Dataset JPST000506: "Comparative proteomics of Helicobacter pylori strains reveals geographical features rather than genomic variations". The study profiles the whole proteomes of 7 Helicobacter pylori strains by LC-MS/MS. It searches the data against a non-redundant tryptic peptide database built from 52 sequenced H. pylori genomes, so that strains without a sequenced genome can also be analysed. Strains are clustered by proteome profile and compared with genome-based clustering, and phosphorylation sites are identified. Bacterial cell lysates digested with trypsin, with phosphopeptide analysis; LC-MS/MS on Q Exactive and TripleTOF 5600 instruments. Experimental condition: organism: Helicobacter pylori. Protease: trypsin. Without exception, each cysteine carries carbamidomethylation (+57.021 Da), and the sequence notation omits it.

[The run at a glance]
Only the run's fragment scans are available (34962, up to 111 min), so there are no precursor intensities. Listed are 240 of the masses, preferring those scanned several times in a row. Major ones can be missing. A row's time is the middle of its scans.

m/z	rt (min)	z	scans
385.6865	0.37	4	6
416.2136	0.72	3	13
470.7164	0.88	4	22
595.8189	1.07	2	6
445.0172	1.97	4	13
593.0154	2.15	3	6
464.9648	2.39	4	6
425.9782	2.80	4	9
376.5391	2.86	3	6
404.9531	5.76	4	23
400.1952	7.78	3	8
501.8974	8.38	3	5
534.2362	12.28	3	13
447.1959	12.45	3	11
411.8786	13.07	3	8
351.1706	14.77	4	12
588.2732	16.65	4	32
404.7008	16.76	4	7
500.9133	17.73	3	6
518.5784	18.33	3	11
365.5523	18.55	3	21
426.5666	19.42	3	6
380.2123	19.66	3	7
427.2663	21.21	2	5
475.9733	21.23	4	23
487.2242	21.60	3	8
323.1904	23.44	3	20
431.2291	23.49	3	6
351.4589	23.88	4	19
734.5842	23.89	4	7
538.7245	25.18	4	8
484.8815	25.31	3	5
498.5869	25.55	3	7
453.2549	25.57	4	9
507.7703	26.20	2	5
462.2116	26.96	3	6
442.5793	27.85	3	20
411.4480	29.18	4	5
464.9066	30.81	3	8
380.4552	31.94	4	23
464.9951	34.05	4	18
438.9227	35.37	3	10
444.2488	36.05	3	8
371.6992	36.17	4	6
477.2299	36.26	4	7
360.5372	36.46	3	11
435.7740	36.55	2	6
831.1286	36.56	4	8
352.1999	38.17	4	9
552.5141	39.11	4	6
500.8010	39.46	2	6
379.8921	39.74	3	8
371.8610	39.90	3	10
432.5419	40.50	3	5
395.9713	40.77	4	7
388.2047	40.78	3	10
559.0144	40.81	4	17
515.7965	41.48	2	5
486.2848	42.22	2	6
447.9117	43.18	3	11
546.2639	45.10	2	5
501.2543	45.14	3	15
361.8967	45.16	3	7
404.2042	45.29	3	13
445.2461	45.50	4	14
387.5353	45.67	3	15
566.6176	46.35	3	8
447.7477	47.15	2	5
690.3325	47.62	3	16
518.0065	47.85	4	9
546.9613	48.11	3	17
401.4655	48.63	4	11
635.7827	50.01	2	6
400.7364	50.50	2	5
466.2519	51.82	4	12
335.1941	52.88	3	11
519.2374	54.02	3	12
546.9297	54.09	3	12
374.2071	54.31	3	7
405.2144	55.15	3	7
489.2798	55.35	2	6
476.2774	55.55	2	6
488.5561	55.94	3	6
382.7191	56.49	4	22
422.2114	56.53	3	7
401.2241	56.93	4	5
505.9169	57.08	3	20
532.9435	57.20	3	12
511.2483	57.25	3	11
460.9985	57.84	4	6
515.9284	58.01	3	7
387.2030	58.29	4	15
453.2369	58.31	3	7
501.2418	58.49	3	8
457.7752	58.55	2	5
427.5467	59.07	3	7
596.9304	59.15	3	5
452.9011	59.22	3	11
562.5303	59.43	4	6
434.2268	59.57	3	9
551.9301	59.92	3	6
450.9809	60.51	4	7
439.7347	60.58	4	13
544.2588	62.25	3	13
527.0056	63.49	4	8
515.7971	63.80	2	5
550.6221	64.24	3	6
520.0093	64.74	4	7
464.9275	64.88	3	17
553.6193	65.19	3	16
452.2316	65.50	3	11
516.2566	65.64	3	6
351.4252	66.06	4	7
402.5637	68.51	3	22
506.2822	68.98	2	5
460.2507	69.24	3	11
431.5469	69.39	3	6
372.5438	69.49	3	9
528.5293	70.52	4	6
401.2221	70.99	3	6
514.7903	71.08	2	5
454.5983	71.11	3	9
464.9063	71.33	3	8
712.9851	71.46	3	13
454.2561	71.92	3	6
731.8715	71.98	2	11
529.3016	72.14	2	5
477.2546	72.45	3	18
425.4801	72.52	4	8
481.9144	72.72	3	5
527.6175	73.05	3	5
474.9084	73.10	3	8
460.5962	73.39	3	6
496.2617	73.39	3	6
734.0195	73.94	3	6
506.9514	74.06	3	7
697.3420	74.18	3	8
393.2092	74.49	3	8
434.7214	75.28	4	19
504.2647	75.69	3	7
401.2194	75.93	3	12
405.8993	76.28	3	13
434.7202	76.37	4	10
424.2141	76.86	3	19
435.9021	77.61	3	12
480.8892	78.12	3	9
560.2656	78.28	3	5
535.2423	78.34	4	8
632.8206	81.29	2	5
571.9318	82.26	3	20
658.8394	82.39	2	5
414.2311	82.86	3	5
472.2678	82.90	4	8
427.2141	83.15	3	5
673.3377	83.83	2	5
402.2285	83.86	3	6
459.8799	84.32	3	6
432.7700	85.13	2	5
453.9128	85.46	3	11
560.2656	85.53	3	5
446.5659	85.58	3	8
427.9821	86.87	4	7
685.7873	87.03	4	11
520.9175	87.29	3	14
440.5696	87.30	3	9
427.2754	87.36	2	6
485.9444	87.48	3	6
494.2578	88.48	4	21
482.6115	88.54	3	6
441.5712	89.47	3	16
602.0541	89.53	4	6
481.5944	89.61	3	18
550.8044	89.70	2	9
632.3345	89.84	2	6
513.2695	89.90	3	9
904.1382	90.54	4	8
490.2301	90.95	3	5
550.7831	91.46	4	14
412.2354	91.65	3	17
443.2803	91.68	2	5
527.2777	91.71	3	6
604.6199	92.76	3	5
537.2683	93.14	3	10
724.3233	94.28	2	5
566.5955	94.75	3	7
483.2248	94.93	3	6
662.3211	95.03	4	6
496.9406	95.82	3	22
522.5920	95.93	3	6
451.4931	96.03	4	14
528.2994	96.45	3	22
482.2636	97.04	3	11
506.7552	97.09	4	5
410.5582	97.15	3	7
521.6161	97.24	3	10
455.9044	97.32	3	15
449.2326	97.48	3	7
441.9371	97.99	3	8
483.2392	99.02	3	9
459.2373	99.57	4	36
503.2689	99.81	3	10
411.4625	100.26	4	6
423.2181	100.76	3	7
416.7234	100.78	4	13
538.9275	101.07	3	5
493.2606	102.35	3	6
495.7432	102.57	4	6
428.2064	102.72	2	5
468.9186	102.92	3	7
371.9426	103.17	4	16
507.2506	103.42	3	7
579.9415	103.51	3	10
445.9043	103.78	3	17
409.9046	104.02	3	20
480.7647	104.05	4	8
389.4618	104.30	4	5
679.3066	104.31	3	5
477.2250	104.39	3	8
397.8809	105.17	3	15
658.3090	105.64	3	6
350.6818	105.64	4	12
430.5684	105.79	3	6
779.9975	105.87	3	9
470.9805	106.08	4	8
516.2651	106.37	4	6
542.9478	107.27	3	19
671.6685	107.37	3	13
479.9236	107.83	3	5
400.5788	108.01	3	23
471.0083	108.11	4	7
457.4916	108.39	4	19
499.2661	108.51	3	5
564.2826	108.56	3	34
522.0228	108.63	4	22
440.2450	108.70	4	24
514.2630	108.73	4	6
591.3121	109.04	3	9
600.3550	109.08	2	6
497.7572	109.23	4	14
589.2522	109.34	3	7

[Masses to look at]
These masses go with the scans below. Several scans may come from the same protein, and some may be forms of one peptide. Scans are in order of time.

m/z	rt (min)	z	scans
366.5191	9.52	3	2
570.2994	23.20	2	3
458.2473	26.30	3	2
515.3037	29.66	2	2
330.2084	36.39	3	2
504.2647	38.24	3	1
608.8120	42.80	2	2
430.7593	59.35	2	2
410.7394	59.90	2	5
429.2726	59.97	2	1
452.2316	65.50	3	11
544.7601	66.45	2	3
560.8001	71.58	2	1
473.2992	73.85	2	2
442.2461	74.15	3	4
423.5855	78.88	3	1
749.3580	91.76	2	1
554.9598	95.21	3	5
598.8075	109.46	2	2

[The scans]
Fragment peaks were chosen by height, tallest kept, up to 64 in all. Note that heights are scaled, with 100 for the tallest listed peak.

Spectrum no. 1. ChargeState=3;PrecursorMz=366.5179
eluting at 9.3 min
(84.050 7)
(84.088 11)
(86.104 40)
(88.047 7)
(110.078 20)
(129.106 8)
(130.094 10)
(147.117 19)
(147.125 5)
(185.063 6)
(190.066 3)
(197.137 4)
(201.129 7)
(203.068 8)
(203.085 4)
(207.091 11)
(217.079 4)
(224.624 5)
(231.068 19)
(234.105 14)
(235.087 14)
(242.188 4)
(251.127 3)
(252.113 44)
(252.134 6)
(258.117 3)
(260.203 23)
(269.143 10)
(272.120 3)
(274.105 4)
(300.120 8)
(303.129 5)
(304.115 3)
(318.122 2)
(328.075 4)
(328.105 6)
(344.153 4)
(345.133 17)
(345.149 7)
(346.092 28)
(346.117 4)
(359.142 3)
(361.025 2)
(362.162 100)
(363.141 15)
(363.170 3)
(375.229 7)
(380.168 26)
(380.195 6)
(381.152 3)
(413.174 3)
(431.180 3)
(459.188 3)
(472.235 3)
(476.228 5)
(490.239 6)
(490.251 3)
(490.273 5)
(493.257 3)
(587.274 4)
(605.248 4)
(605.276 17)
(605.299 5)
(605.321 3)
ID: HNQLDDDIK
Probability correct: 0.99
Protein: DUF465 domain-containing protein (AA973_05620, A0A024C2Q9)
Interpreted peaks: 260.203: y2, 375.229: y3, 490.251: y4, 605.276: y5, 252.113: b2, 380.168: b3, 493.257: b4, 362.162: b6 2+, 242.188: y2-H2O, 472.235: y4-H2O, 587.274: y5-H2O, 234.105: b2-H2O, 235.087: b2-NH3, 363.141: b3-NH3, 476.228: b4-NH3, 346.092: DDD internal

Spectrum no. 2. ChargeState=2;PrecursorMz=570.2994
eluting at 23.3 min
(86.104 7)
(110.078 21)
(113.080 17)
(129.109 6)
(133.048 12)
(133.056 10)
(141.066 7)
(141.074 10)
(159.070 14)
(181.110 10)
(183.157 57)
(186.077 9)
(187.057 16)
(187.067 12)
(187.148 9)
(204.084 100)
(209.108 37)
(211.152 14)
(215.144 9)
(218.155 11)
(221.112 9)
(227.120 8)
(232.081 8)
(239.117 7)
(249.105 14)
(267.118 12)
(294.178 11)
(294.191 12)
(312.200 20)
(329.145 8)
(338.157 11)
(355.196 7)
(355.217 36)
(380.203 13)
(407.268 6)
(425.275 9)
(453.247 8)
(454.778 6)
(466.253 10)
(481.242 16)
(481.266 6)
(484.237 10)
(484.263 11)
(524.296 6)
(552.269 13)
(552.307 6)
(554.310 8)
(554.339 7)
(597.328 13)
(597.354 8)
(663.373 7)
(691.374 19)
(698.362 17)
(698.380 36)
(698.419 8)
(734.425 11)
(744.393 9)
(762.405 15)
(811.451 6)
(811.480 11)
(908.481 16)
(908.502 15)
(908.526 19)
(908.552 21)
ID: CAPITLEHAK
Probability correct: 0.90
Protein: Thioredoxin reductase (trxB, P56431)
Interpreted peaks: 597.328: y5, 698.380: y6, 811.480: y7, 908.526: y8, 204.084: a2

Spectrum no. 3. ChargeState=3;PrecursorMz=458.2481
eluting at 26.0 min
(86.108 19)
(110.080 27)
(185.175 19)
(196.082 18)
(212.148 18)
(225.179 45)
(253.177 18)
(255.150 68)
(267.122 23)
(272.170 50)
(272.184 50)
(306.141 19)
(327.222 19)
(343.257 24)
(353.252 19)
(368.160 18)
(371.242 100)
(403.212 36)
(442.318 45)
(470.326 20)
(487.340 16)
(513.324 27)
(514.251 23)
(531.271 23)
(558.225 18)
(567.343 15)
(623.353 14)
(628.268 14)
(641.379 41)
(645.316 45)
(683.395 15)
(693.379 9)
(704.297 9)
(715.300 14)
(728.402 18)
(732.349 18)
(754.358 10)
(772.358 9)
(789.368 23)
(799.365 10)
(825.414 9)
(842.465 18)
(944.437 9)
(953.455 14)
ID: RLTVNGSNQMPR
Probability correct: 0.99
Protein: Translocation protein TolB (BIZ48_07140, A0A1Q9JBX9)
Interpreted peaks: 272.170: y2, 403.212: y3, 531.271: y4, 645.316: y5, 732.349: y6, 789.368: y7, 371.242: b3, 641.379: b6, 728.402: b7, 842.465: b8, 255.150: y2-NH3, 514.251: y4-NH3, 623.353: b6-H2O, 825.414: b8-NH3

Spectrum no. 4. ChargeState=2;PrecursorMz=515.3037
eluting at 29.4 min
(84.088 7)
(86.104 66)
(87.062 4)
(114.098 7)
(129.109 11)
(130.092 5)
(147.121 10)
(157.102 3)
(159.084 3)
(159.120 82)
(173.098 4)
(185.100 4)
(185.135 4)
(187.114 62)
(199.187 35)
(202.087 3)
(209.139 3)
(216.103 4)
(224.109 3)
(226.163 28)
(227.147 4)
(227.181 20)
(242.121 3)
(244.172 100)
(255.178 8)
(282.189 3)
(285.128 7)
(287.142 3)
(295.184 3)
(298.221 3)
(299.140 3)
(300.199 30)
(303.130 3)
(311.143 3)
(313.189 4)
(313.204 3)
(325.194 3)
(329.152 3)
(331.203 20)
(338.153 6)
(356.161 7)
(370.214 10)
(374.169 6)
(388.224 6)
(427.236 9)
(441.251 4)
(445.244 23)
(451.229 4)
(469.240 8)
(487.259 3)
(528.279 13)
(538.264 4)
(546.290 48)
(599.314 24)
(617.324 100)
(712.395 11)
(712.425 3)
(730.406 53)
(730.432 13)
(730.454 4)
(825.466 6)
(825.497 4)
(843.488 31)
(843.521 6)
ID: SVIIATGGSPK
Probability correct: 0.99
Protein: Thioredoxin reductase (trxB, P56431)
Interpreted peaks: 331.203: y3, 388.224: y4, 445.244: y5, 546.290: y6, 617.324: y7, 730.406: y8, 843.488: y9, 313.189: y3-H2O, 370.214: y4-H2O, 427.236: y5-H2O, 528.279: y6-H2O, 599.314: y7-H2O, 712.395: y8-H2O, 825.497: y9-H2O, 303.130: TGGS internal

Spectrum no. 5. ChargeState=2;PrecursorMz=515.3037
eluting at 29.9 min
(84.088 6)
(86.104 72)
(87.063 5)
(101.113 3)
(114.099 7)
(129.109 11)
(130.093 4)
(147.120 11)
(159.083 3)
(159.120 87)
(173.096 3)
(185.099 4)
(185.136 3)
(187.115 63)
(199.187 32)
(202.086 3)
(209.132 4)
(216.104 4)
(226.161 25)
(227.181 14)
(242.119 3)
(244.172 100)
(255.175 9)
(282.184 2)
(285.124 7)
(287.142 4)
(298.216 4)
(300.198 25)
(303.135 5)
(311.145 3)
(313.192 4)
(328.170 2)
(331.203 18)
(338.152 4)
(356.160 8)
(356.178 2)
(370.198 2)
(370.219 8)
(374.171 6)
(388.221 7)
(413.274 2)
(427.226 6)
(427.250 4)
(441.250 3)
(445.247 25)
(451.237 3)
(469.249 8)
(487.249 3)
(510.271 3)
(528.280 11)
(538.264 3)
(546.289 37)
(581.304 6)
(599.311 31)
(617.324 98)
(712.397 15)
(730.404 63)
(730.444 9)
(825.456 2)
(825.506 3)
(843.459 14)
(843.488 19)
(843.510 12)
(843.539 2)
Same precursor as scan 4. Shared peaks include that scan's y3, y4, y5, y6, y7, y8 and y9.
ID: SVIIATGGSPK
Probability correct: 0.99
Protein: Thioredoxin reductase (trxB, P56431)
Interpreted peaks: 331.203: y3, 388.221: y4, 445.247: y5, 546.289: y6, 617.324: y7, 730.404: y8, 843.488: y9, 413.274: b4, 313.192: y3-H2O, 427.226: y5-H2O, 528.280: y6-H2O, 599.311: y7-H2O, 712.397: y8-H2O, 282.184: b3-H2O

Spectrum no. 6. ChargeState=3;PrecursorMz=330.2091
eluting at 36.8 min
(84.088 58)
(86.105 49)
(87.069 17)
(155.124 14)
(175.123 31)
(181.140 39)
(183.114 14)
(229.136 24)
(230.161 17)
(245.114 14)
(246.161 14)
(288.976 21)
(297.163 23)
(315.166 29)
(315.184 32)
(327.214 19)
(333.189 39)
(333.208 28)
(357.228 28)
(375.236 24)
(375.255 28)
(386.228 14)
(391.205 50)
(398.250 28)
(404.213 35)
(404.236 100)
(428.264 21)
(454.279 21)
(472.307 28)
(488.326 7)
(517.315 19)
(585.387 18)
ID: KFVPLASAR
Probability correct: 0.98
Protein: Aspartate-semialdehyde dehydrogenase (asd, Q9ZK28)
Interpreted peaks: 175.123: y1, 246.161: y2, 333.189: y3, 404.236: y4, 517.315: y5, 375.236: b3, 585.387: b5, 229.136: y2-NH3, 315.184: y3-H2O, 357.228: b3-H2O, 454.279: b4-H2O

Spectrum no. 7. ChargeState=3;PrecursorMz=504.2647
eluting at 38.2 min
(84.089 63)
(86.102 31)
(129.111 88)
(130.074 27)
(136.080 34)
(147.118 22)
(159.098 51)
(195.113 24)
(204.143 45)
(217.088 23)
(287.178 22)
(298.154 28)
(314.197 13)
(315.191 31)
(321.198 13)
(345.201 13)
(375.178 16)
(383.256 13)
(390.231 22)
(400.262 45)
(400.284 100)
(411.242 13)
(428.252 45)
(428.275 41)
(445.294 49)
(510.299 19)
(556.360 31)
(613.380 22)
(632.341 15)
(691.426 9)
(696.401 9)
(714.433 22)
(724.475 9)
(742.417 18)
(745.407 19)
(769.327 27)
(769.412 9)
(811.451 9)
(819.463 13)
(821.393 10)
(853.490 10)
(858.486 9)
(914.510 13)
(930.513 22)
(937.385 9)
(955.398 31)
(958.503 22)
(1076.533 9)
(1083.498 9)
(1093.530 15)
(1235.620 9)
ID: RTGIKGESEYWGK
Probability correct: 0.90
Protein: Thioredoxin reductase (trxB, P56431)
Interpreted peaks: 955.398: y8, 1083.498: y9, 556.360: b5, 613.380: b6, 742.417: b7, 958.503: b9, 1235.620: y11-H2O, 298.154: b3-NH3, 411.242: b4-NH3, 811.451: b8-H2O, 287.178: a3

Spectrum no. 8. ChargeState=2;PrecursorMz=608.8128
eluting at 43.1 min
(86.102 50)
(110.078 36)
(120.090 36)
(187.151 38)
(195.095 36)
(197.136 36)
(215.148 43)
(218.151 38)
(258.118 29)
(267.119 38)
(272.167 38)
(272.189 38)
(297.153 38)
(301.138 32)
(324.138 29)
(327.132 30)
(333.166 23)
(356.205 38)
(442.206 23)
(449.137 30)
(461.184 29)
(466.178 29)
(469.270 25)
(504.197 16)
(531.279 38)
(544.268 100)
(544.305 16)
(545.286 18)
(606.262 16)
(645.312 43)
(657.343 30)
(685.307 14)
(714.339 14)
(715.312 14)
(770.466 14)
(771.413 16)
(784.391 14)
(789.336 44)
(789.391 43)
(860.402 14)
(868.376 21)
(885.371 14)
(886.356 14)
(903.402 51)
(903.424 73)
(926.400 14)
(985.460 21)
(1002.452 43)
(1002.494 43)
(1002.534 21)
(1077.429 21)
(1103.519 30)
Against scan 3, the neutral mass is about 156.11 Da lighter. The peaks in common include scan 3's y2, y4 and y5.
ID: LTVNGSNQMPR
Probability correct: 0.99
Protein: Translocation protein TolB (BIZ48_07140, A0A1Q9JBX9)
Interpreted peaks: 272.167: y2, 531.279: y4, 645.312: y5, 903.402: y8, 1002.494: y9, 1103.519: y10, 714.339: y6-H2O, 715.312: y6-NH3, 985.460: y9-NH3

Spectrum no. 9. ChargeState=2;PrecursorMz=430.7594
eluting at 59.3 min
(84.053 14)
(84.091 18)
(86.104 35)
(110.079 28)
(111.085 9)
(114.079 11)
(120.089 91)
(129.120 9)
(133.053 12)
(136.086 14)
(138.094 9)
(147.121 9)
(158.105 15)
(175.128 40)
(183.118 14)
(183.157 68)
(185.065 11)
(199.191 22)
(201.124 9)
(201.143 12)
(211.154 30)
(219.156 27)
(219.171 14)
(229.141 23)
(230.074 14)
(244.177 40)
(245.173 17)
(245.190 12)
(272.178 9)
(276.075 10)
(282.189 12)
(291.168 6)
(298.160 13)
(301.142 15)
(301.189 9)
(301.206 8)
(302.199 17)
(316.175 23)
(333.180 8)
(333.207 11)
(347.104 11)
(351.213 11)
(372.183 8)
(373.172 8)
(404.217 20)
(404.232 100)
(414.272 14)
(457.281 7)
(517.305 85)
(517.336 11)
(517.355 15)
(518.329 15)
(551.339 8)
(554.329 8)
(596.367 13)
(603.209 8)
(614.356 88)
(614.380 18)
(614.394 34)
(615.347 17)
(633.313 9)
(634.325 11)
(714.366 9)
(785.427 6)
Against scan 6, the neutral mass is about 128.10 Da lighter. The peaks in common include scan 6's y3, y4 and y5. Moved by the same mass: that scan's b5 to 457.281 (b4 here).
ID: FVPLASAR
Probability correct: 0.95
Protein: Aspartate-semialdehyde dehydrogenase (asd, Q9ZK28)
Interpreted peaks: 333.180: y3, 404.232: y4, 517.305: y5, 614.356: y6, 457.281: b4, 615.347: b6

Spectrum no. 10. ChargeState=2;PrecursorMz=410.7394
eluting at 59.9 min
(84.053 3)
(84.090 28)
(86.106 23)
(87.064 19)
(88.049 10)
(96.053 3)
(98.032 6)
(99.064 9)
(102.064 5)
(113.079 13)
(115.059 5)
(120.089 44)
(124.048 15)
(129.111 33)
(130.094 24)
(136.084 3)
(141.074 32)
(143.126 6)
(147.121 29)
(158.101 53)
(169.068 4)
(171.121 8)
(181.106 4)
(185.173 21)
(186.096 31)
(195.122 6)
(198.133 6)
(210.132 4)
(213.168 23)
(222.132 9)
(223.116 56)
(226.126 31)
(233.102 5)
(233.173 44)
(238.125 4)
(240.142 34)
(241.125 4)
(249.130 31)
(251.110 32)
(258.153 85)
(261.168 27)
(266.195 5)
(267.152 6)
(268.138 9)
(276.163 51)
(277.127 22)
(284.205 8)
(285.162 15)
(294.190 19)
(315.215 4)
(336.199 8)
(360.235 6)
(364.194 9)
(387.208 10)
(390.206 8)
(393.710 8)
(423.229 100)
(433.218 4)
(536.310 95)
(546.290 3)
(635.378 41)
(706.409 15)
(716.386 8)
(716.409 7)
ID: NAVLFEK
Probability correct: 0.95
Protein: Thioredoxin reductase (trxB, P56431)
Interpreted peaks: 423.229: y3, 536.310: y4, 635.378: y5, 706.409: y6

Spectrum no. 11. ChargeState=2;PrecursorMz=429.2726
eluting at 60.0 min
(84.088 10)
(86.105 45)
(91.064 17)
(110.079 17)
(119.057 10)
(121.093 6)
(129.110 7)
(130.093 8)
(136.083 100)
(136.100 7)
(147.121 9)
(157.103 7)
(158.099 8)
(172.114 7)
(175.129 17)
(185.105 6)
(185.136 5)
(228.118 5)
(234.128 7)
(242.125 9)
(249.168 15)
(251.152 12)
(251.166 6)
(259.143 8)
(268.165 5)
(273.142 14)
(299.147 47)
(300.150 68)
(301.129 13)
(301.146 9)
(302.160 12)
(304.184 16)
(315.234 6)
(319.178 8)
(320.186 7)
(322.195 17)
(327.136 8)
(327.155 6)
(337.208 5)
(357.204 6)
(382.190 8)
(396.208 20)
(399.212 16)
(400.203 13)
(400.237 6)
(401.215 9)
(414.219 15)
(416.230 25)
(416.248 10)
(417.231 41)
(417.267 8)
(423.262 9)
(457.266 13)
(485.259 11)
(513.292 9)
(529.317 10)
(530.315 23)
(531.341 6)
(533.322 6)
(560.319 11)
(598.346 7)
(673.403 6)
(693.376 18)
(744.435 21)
ID: IALHYIK
Probability correct: 0.90
Protein: Aspartate-semialdehyde dehydrogenase (asd, Q9ZK28)
Interpreted peaks: 423.262: y3, 560.319: y4, 673.403: y5, 337.208: y5 2+, 744.435: y6, 598.346: b5, 417.267: b4-H2O

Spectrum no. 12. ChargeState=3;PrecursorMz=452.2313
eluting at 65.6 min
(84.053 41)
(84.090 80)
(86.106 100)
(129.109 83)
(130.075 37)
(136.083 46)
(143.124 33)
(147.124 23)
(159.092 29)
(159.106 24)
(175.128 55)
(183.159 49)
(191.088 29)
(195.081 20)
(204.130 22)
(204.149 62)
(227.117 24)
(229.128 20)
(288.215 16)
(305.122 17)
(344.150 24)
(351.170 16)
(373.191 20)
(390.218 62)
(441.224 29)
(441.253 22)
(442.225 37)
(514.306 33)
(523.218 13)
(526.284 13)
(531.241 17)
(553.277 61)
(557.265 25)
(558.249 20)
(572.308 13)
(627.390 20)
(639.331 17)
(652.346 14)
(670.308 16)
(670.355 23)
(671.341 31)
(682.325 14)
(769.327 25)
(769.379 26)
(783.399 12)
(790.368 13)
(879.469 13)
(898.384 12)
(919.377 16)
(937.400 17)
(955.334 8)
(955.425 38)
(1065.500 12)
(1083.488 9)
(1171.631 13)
ID: TGIKGESEYWGK
Probability correct: 0.99
Protein: Thioredoxin reductase (trxB, P56431)
Interpreted peaks: 204.130: y2, 390.218: y3, 553.277: y4, 682.325: y5, 898.384: y7, 955.425: y8, 373.191: y3-NH3, 937.400: y8-H2O, 1065.500: y9-H2O, 159.092: W immonium

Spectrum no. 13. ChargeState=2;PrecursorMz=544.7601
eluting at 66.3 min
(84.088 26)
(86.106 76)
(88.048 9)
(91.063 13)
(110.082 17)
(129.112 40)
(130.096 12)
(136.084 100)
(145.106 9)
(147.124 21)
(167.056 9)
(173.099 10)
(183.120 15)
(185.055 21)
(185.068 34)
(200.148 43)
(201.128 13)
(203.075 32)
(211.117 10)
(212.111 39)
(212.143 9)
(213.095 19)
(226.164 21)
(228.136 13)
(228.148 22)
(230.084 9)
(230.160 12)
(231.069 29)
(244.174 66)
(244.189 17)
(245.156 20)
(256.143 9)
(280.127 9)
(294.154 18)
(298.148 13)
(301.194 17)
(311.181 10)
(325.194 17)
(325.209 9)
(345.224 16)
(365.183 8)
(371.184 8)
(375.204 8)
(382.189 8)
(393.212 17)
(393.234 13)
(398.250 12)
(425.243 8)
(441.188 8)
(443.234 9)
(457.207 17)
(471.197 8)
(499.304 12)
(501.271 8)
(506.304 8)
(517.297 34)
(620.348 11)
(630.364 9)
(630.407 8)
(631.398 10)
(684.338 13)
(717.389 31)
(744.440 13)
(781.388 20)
ID: SGYPNIYM(+15.99)K
Probability correct: 0.90
Protein: Translocation protein TolB (BIZ48_07140, A0A1Q9JBX9)
Interpreted peaks: 294.154: y2, 457.207: y3, 684.338: y5, 781.388: y6, 393.212: y3-CH4SO, 717.389: y6-CH4SO, 280.127: a3

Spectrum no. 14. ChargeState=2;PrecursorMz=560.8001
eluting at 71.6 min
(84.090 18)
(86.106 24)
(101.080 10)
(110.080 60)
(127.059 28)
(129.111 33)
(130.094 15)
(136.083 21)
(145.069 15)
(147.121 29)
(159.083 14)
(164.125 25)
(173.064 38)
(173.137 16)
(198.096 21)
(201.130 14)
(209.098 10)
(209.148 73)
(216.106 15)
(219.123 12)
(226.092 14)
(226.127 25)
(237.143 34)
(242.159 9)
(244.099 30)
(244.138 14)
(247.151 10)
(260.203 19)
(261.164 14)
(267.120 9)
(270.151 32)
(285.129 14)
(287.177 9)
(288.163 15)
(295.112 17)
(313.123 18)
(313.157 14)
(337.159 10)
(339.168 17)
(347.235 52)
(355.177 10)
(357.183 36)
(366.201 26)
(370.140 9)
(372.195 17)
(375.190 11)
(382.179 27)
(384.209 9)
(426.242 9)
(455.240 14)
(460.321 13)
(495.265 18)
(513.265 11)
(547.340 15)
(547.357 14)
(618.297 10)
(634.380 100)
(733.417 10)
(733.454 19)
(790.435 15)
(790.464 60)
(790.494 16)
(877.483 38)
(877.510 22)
ID: GDASGVSSLSIK
Probability correct: 0.99
Protein: Thioredoxin reductase (trxB, P56431)
Interpreted peaks: 260.203: y2, 347.235: y3, 460.321: y4, 547.340: y5, 634.380: y6, 733.454: y7, 790.464: y8, 877.510: y9, 244.099: b3, 313.123: b4-H2O, 370.140: b5-H2O, 375.190: SSLS internal

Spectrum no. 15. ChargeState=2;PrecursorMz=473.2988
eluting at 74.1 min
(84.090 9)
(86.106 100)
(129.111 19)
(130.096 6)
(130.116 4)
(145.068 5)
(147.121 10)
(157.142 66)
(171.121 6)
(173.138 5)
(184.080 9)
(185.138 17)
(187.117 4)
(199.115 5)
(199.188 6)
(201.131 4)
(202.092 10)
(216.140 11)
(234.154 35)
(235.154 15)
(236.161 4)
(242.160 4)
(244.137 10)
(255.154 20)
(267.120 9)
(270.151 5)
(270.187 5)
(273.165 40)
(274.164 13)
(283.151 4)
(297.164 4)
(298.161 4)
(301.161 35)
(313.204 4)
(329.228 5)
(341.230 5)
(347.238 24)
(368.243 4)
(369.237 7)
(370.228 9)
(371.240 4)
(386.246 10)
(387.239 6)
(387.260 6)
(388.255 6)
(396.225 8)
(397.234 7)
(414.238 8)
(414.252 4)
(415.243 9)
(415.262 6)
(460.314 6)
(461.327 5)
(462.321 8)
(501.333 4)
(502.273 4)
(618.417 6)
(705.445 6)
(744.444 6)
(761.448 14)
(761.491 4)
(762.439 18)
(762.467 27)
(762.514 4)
ID: no peptide assigned

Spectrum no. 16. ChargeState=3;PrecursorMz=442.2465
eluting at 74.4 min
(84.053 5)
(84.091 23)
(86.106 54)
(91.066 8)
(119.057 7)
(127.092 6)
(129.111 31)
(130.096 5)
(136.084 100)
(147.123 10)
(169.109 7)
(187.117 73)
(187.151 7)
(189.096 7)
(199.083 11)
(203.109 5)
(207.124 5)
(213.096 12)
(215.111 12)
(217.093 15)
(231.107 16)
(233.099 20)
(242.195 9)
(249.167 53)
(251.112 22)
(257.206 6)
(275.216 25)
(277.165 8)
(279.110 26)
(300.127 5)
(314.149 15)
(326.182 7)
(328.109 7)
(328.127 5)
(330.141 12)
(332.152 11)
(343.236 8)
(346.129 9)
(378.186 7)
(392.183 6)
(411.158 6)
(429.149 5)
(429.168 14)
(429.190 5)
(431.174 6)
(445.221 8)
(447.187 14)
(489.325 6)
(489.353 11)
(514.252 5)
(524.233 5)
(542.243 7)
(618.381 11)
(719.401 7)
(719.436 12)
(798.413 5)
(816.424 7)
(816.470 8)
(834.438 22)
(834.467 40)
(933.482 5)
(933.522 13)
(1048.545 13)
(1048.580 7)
ID: LYDVDTETLKK
Probability correct: 0.90
Protein: Translocation protein TolB (BIZ48_07140, A0A1Q9JBX9)
Interpreted peaks: 618.381: y5, 719.436: y6, 834.467: y7, 933.522: y8, 1048.545: y9, 392.183: b3

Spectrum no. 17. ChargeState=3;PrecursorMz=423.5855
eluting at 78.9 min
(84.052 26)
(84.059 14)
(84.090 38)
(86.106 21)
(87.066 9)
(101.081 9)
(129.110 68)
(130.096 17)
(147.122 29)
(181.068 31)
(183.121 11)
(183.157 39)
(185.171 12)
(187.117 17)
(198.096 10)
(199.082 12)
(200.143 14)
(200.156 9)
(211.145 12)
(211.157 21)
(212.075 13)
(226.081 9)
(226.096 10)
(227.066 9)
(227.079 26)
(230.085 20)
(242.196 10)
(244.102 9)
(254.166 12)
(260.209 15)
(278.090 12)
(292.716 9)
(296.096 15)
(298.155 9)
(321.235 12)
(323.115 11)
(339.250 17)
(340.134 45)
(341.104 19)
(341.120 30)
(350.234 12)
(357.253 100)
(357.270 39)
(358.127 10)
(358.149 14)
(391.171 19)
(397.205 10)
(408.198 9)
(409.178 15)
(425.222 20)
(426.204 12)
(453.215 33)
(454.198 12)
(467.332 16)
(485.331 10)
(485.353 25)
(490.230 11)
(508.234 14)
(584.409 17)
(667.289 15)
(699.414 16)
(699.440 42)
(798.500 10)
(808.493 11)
ID: QDNLVDVKPLK
Probability correct: 0.99
Protein: a variant or close relative of Uncharacterized protein (HG562_03020, A0AAE7P7T9)
Interpreted peaks: 357.253: y3, 485.353: y4, 584.409: y5, 699.440: y6, 798.500: y7, 467.332: y4-H2O, 226.081: b2-H2O, 227.066: b2-NH3, 341.104: b3-NH3, 453.215: b4-H2O, 454.198: b4-NH3

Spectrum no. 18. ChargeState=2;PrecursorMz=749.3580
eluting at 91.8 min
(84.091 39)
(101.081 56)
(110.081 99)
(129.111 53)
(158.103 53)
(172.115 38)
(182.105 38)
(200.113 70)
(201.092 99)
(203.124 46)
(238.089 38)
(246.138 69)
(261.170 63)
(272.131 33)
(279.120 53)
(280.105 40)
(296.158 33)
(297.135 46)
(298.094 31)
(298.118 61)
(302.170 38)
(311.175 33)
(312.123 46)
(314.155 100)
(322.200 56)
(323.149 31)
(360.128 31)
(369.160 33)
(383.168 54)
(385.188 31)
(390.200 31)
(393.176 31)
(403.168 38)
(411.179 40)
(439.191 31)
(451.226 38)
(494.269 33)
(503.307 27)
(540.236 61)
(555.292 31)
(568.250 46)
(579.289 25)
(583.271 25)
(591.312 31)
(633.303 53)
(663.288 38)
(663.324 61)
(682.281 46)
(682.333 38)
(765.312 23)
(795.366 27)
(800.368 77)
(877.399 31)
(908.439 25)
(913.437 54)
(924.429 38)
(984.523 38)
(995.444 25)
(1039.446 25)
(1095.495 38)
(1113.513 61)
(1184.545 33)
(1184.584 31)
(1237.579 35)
ID: NAQAEALHCLENK
Probability correct: 0.90
Protein: Glycine--tRNA ligase alpha subunit (glyQ, A0ABD7CCQ7)
Interpreted peaks: 390.200: y3, 663.324: y5, 800.368: y6, 1184.584: y10, 314.155: b3, 385.188: b4, 995.444: b9, 1237.579: b11, 568.250: b6-NH3

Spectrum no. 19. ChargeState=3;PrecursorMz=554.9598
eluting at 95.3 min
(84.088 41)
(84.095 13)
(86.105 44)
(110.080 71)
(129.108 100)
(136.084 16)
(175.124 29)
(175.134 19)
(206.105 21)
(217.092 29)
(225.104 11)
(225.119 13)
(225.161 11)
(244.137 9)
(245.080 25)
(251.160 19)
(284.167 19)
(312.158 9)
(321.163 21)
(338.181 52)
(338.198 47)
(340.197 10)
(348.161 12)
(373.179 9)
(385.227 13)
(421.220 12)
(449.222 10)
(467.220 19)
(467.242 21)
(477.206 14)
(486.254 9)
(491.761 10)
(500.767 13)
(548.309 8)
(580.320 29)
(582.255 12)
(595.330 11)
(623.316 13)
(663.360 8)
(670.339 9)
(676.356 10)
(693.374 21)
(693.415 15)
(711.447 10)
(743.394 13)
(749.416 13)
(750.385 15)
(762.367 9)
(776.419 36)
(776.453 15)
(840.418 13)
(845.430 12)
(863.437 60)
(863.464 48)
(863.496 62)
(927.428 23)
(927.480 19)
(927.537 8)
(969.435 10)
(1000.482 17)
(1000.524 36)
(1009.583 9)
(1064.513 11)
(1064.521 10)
ID: LKDEIHSM(+15.99)IIEYR
Probability correct: 0.99
Protein: DUF465 domain-containing protein (AA973_05620, A0A024C2Q9)
Interpreted peaks: 338.181: y2, 467.220: y3, 580.320: y4, 840.418: y6, 1064.521: y8, 486.254: b4, 449.222: y3-H2O, 676.356: y5-NH3, 338.198: y5-H2O 2+, 863.464: y7-CH4SO, 1000.524: y8-CH4SO, 225.161: b2-NH3

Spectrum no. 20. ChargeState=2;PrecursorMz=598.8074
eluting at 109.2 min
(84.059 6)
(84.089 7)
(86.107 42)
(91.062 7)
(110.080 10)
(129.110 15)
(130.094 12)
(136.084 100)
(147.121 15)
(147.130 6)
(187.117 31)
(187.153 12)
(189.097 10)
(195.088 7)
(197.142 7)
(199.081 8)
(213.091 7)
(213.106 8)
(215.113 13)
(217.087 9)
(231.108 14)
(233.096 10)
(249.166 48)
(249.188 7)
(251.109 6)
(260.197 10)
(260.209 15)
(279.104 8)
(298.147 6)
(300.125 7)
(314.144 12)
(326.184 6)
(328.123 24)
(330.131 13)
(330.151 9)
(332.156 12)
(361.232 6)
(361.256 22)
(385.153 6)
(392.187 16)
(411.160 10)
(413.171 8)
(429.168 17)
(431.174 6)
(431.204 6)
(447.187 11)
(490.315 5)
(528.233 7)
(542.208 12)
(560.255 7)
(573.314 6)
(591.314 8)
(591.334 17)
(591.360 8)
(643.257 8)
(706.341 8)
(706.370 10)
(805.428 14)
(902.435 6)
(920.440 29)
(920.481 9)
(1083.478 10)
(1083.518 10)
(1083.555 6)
ID: LYDVDTETLK
Probability correct: 0.90
Protein: Translocation protein TolB (BIZ48_07140, A0A1Q9JBX9)
Interpreted peaks: 260.197: y2, 591.334: y5, 706.370: y6, 805.428: y7, 1083.518: y9, 392.187: b3, 573.314: y5-H2O, 902.435: y8-H2O

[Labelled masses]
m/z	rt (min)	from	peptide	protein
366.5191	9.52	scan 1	HNQLDDDIK	DUF465 domain-containing protein (A0A024C2Q9)
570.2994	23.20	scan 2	CAPITLEHAK	trxB
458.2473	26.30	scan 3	RLTVNGSNQMPR	Translocation protein TolB (A0A1Q9JBX9)
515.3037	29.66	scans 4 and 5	SVIIATGGSPK	trxB
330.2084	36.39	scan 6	KFVPLASAR	asd
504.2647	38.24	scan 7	RTGIKGESEYWGK	trxB
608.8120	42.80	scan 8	LTVNGSNQMPR	Translocation protein TolB (A0A1Q9JBX9)
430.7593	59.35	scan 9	FVPLASAR	asd
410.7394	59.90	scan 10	NAVLFEK	trxB
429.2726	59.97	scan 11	IALHYIK	asd
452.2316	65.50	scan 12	TGIKGESEYWGK	trxB
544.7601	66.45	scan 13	SGYPNIYM(+15.99)K	Translocation protein TolB (A0A1Q9JBX9)
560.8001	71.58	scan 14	GDASGVSSLSIK	trxB
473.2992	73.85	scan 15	unknown	-
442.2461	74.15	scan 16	LYDVDTETLKK	Translocation protein TolB (A0A1Q9JBX9)
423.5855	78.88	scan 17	QDNLVDVKPLK	a variant or close relative of Uncharacterized protein (A0AAE7P7T9)
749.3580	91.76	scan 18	NAQAEALHCLENK	glyQ
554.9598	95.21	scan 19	LKDEIHSM(+15.99)IIEYR	DUF465 domain-containing protein (A0A024C2Q9)
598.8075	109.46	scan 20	LYDVDTETLK	Translocation protein TolB (A0A1Q9JBX9)

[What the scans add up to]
- Scans 1 and 19: 2 peptides of DUF465 domain-containing protein (AA973_05620, A0A024C2Q9). These scans cover residues 26-34 and 56-68 of its 76 residues.
- Scans 2, 4, 5, 7, 10, 12 and 14: 6 peptides of Thioredoxin reductase (trxB, P56431). These scans cover residues 27-33, 105-128, 180-189 and 207-218 of its 311 residues.
- Scans 3, 8, 13, 16 and 20: 5 peptides of Translocation protein TolB (BIZ48_07140, A0A1Q9JBX9). These scans cover residues 105-115, 295-303 and 361-372 of its 417 residues.
- Scans 6, 9 and 11: 3 peptides of Aspartate-semialdehyde dehydrogenase (asd, Q9ZK28). These scans cover residues 32-40 and 338-344 of its 346 residues.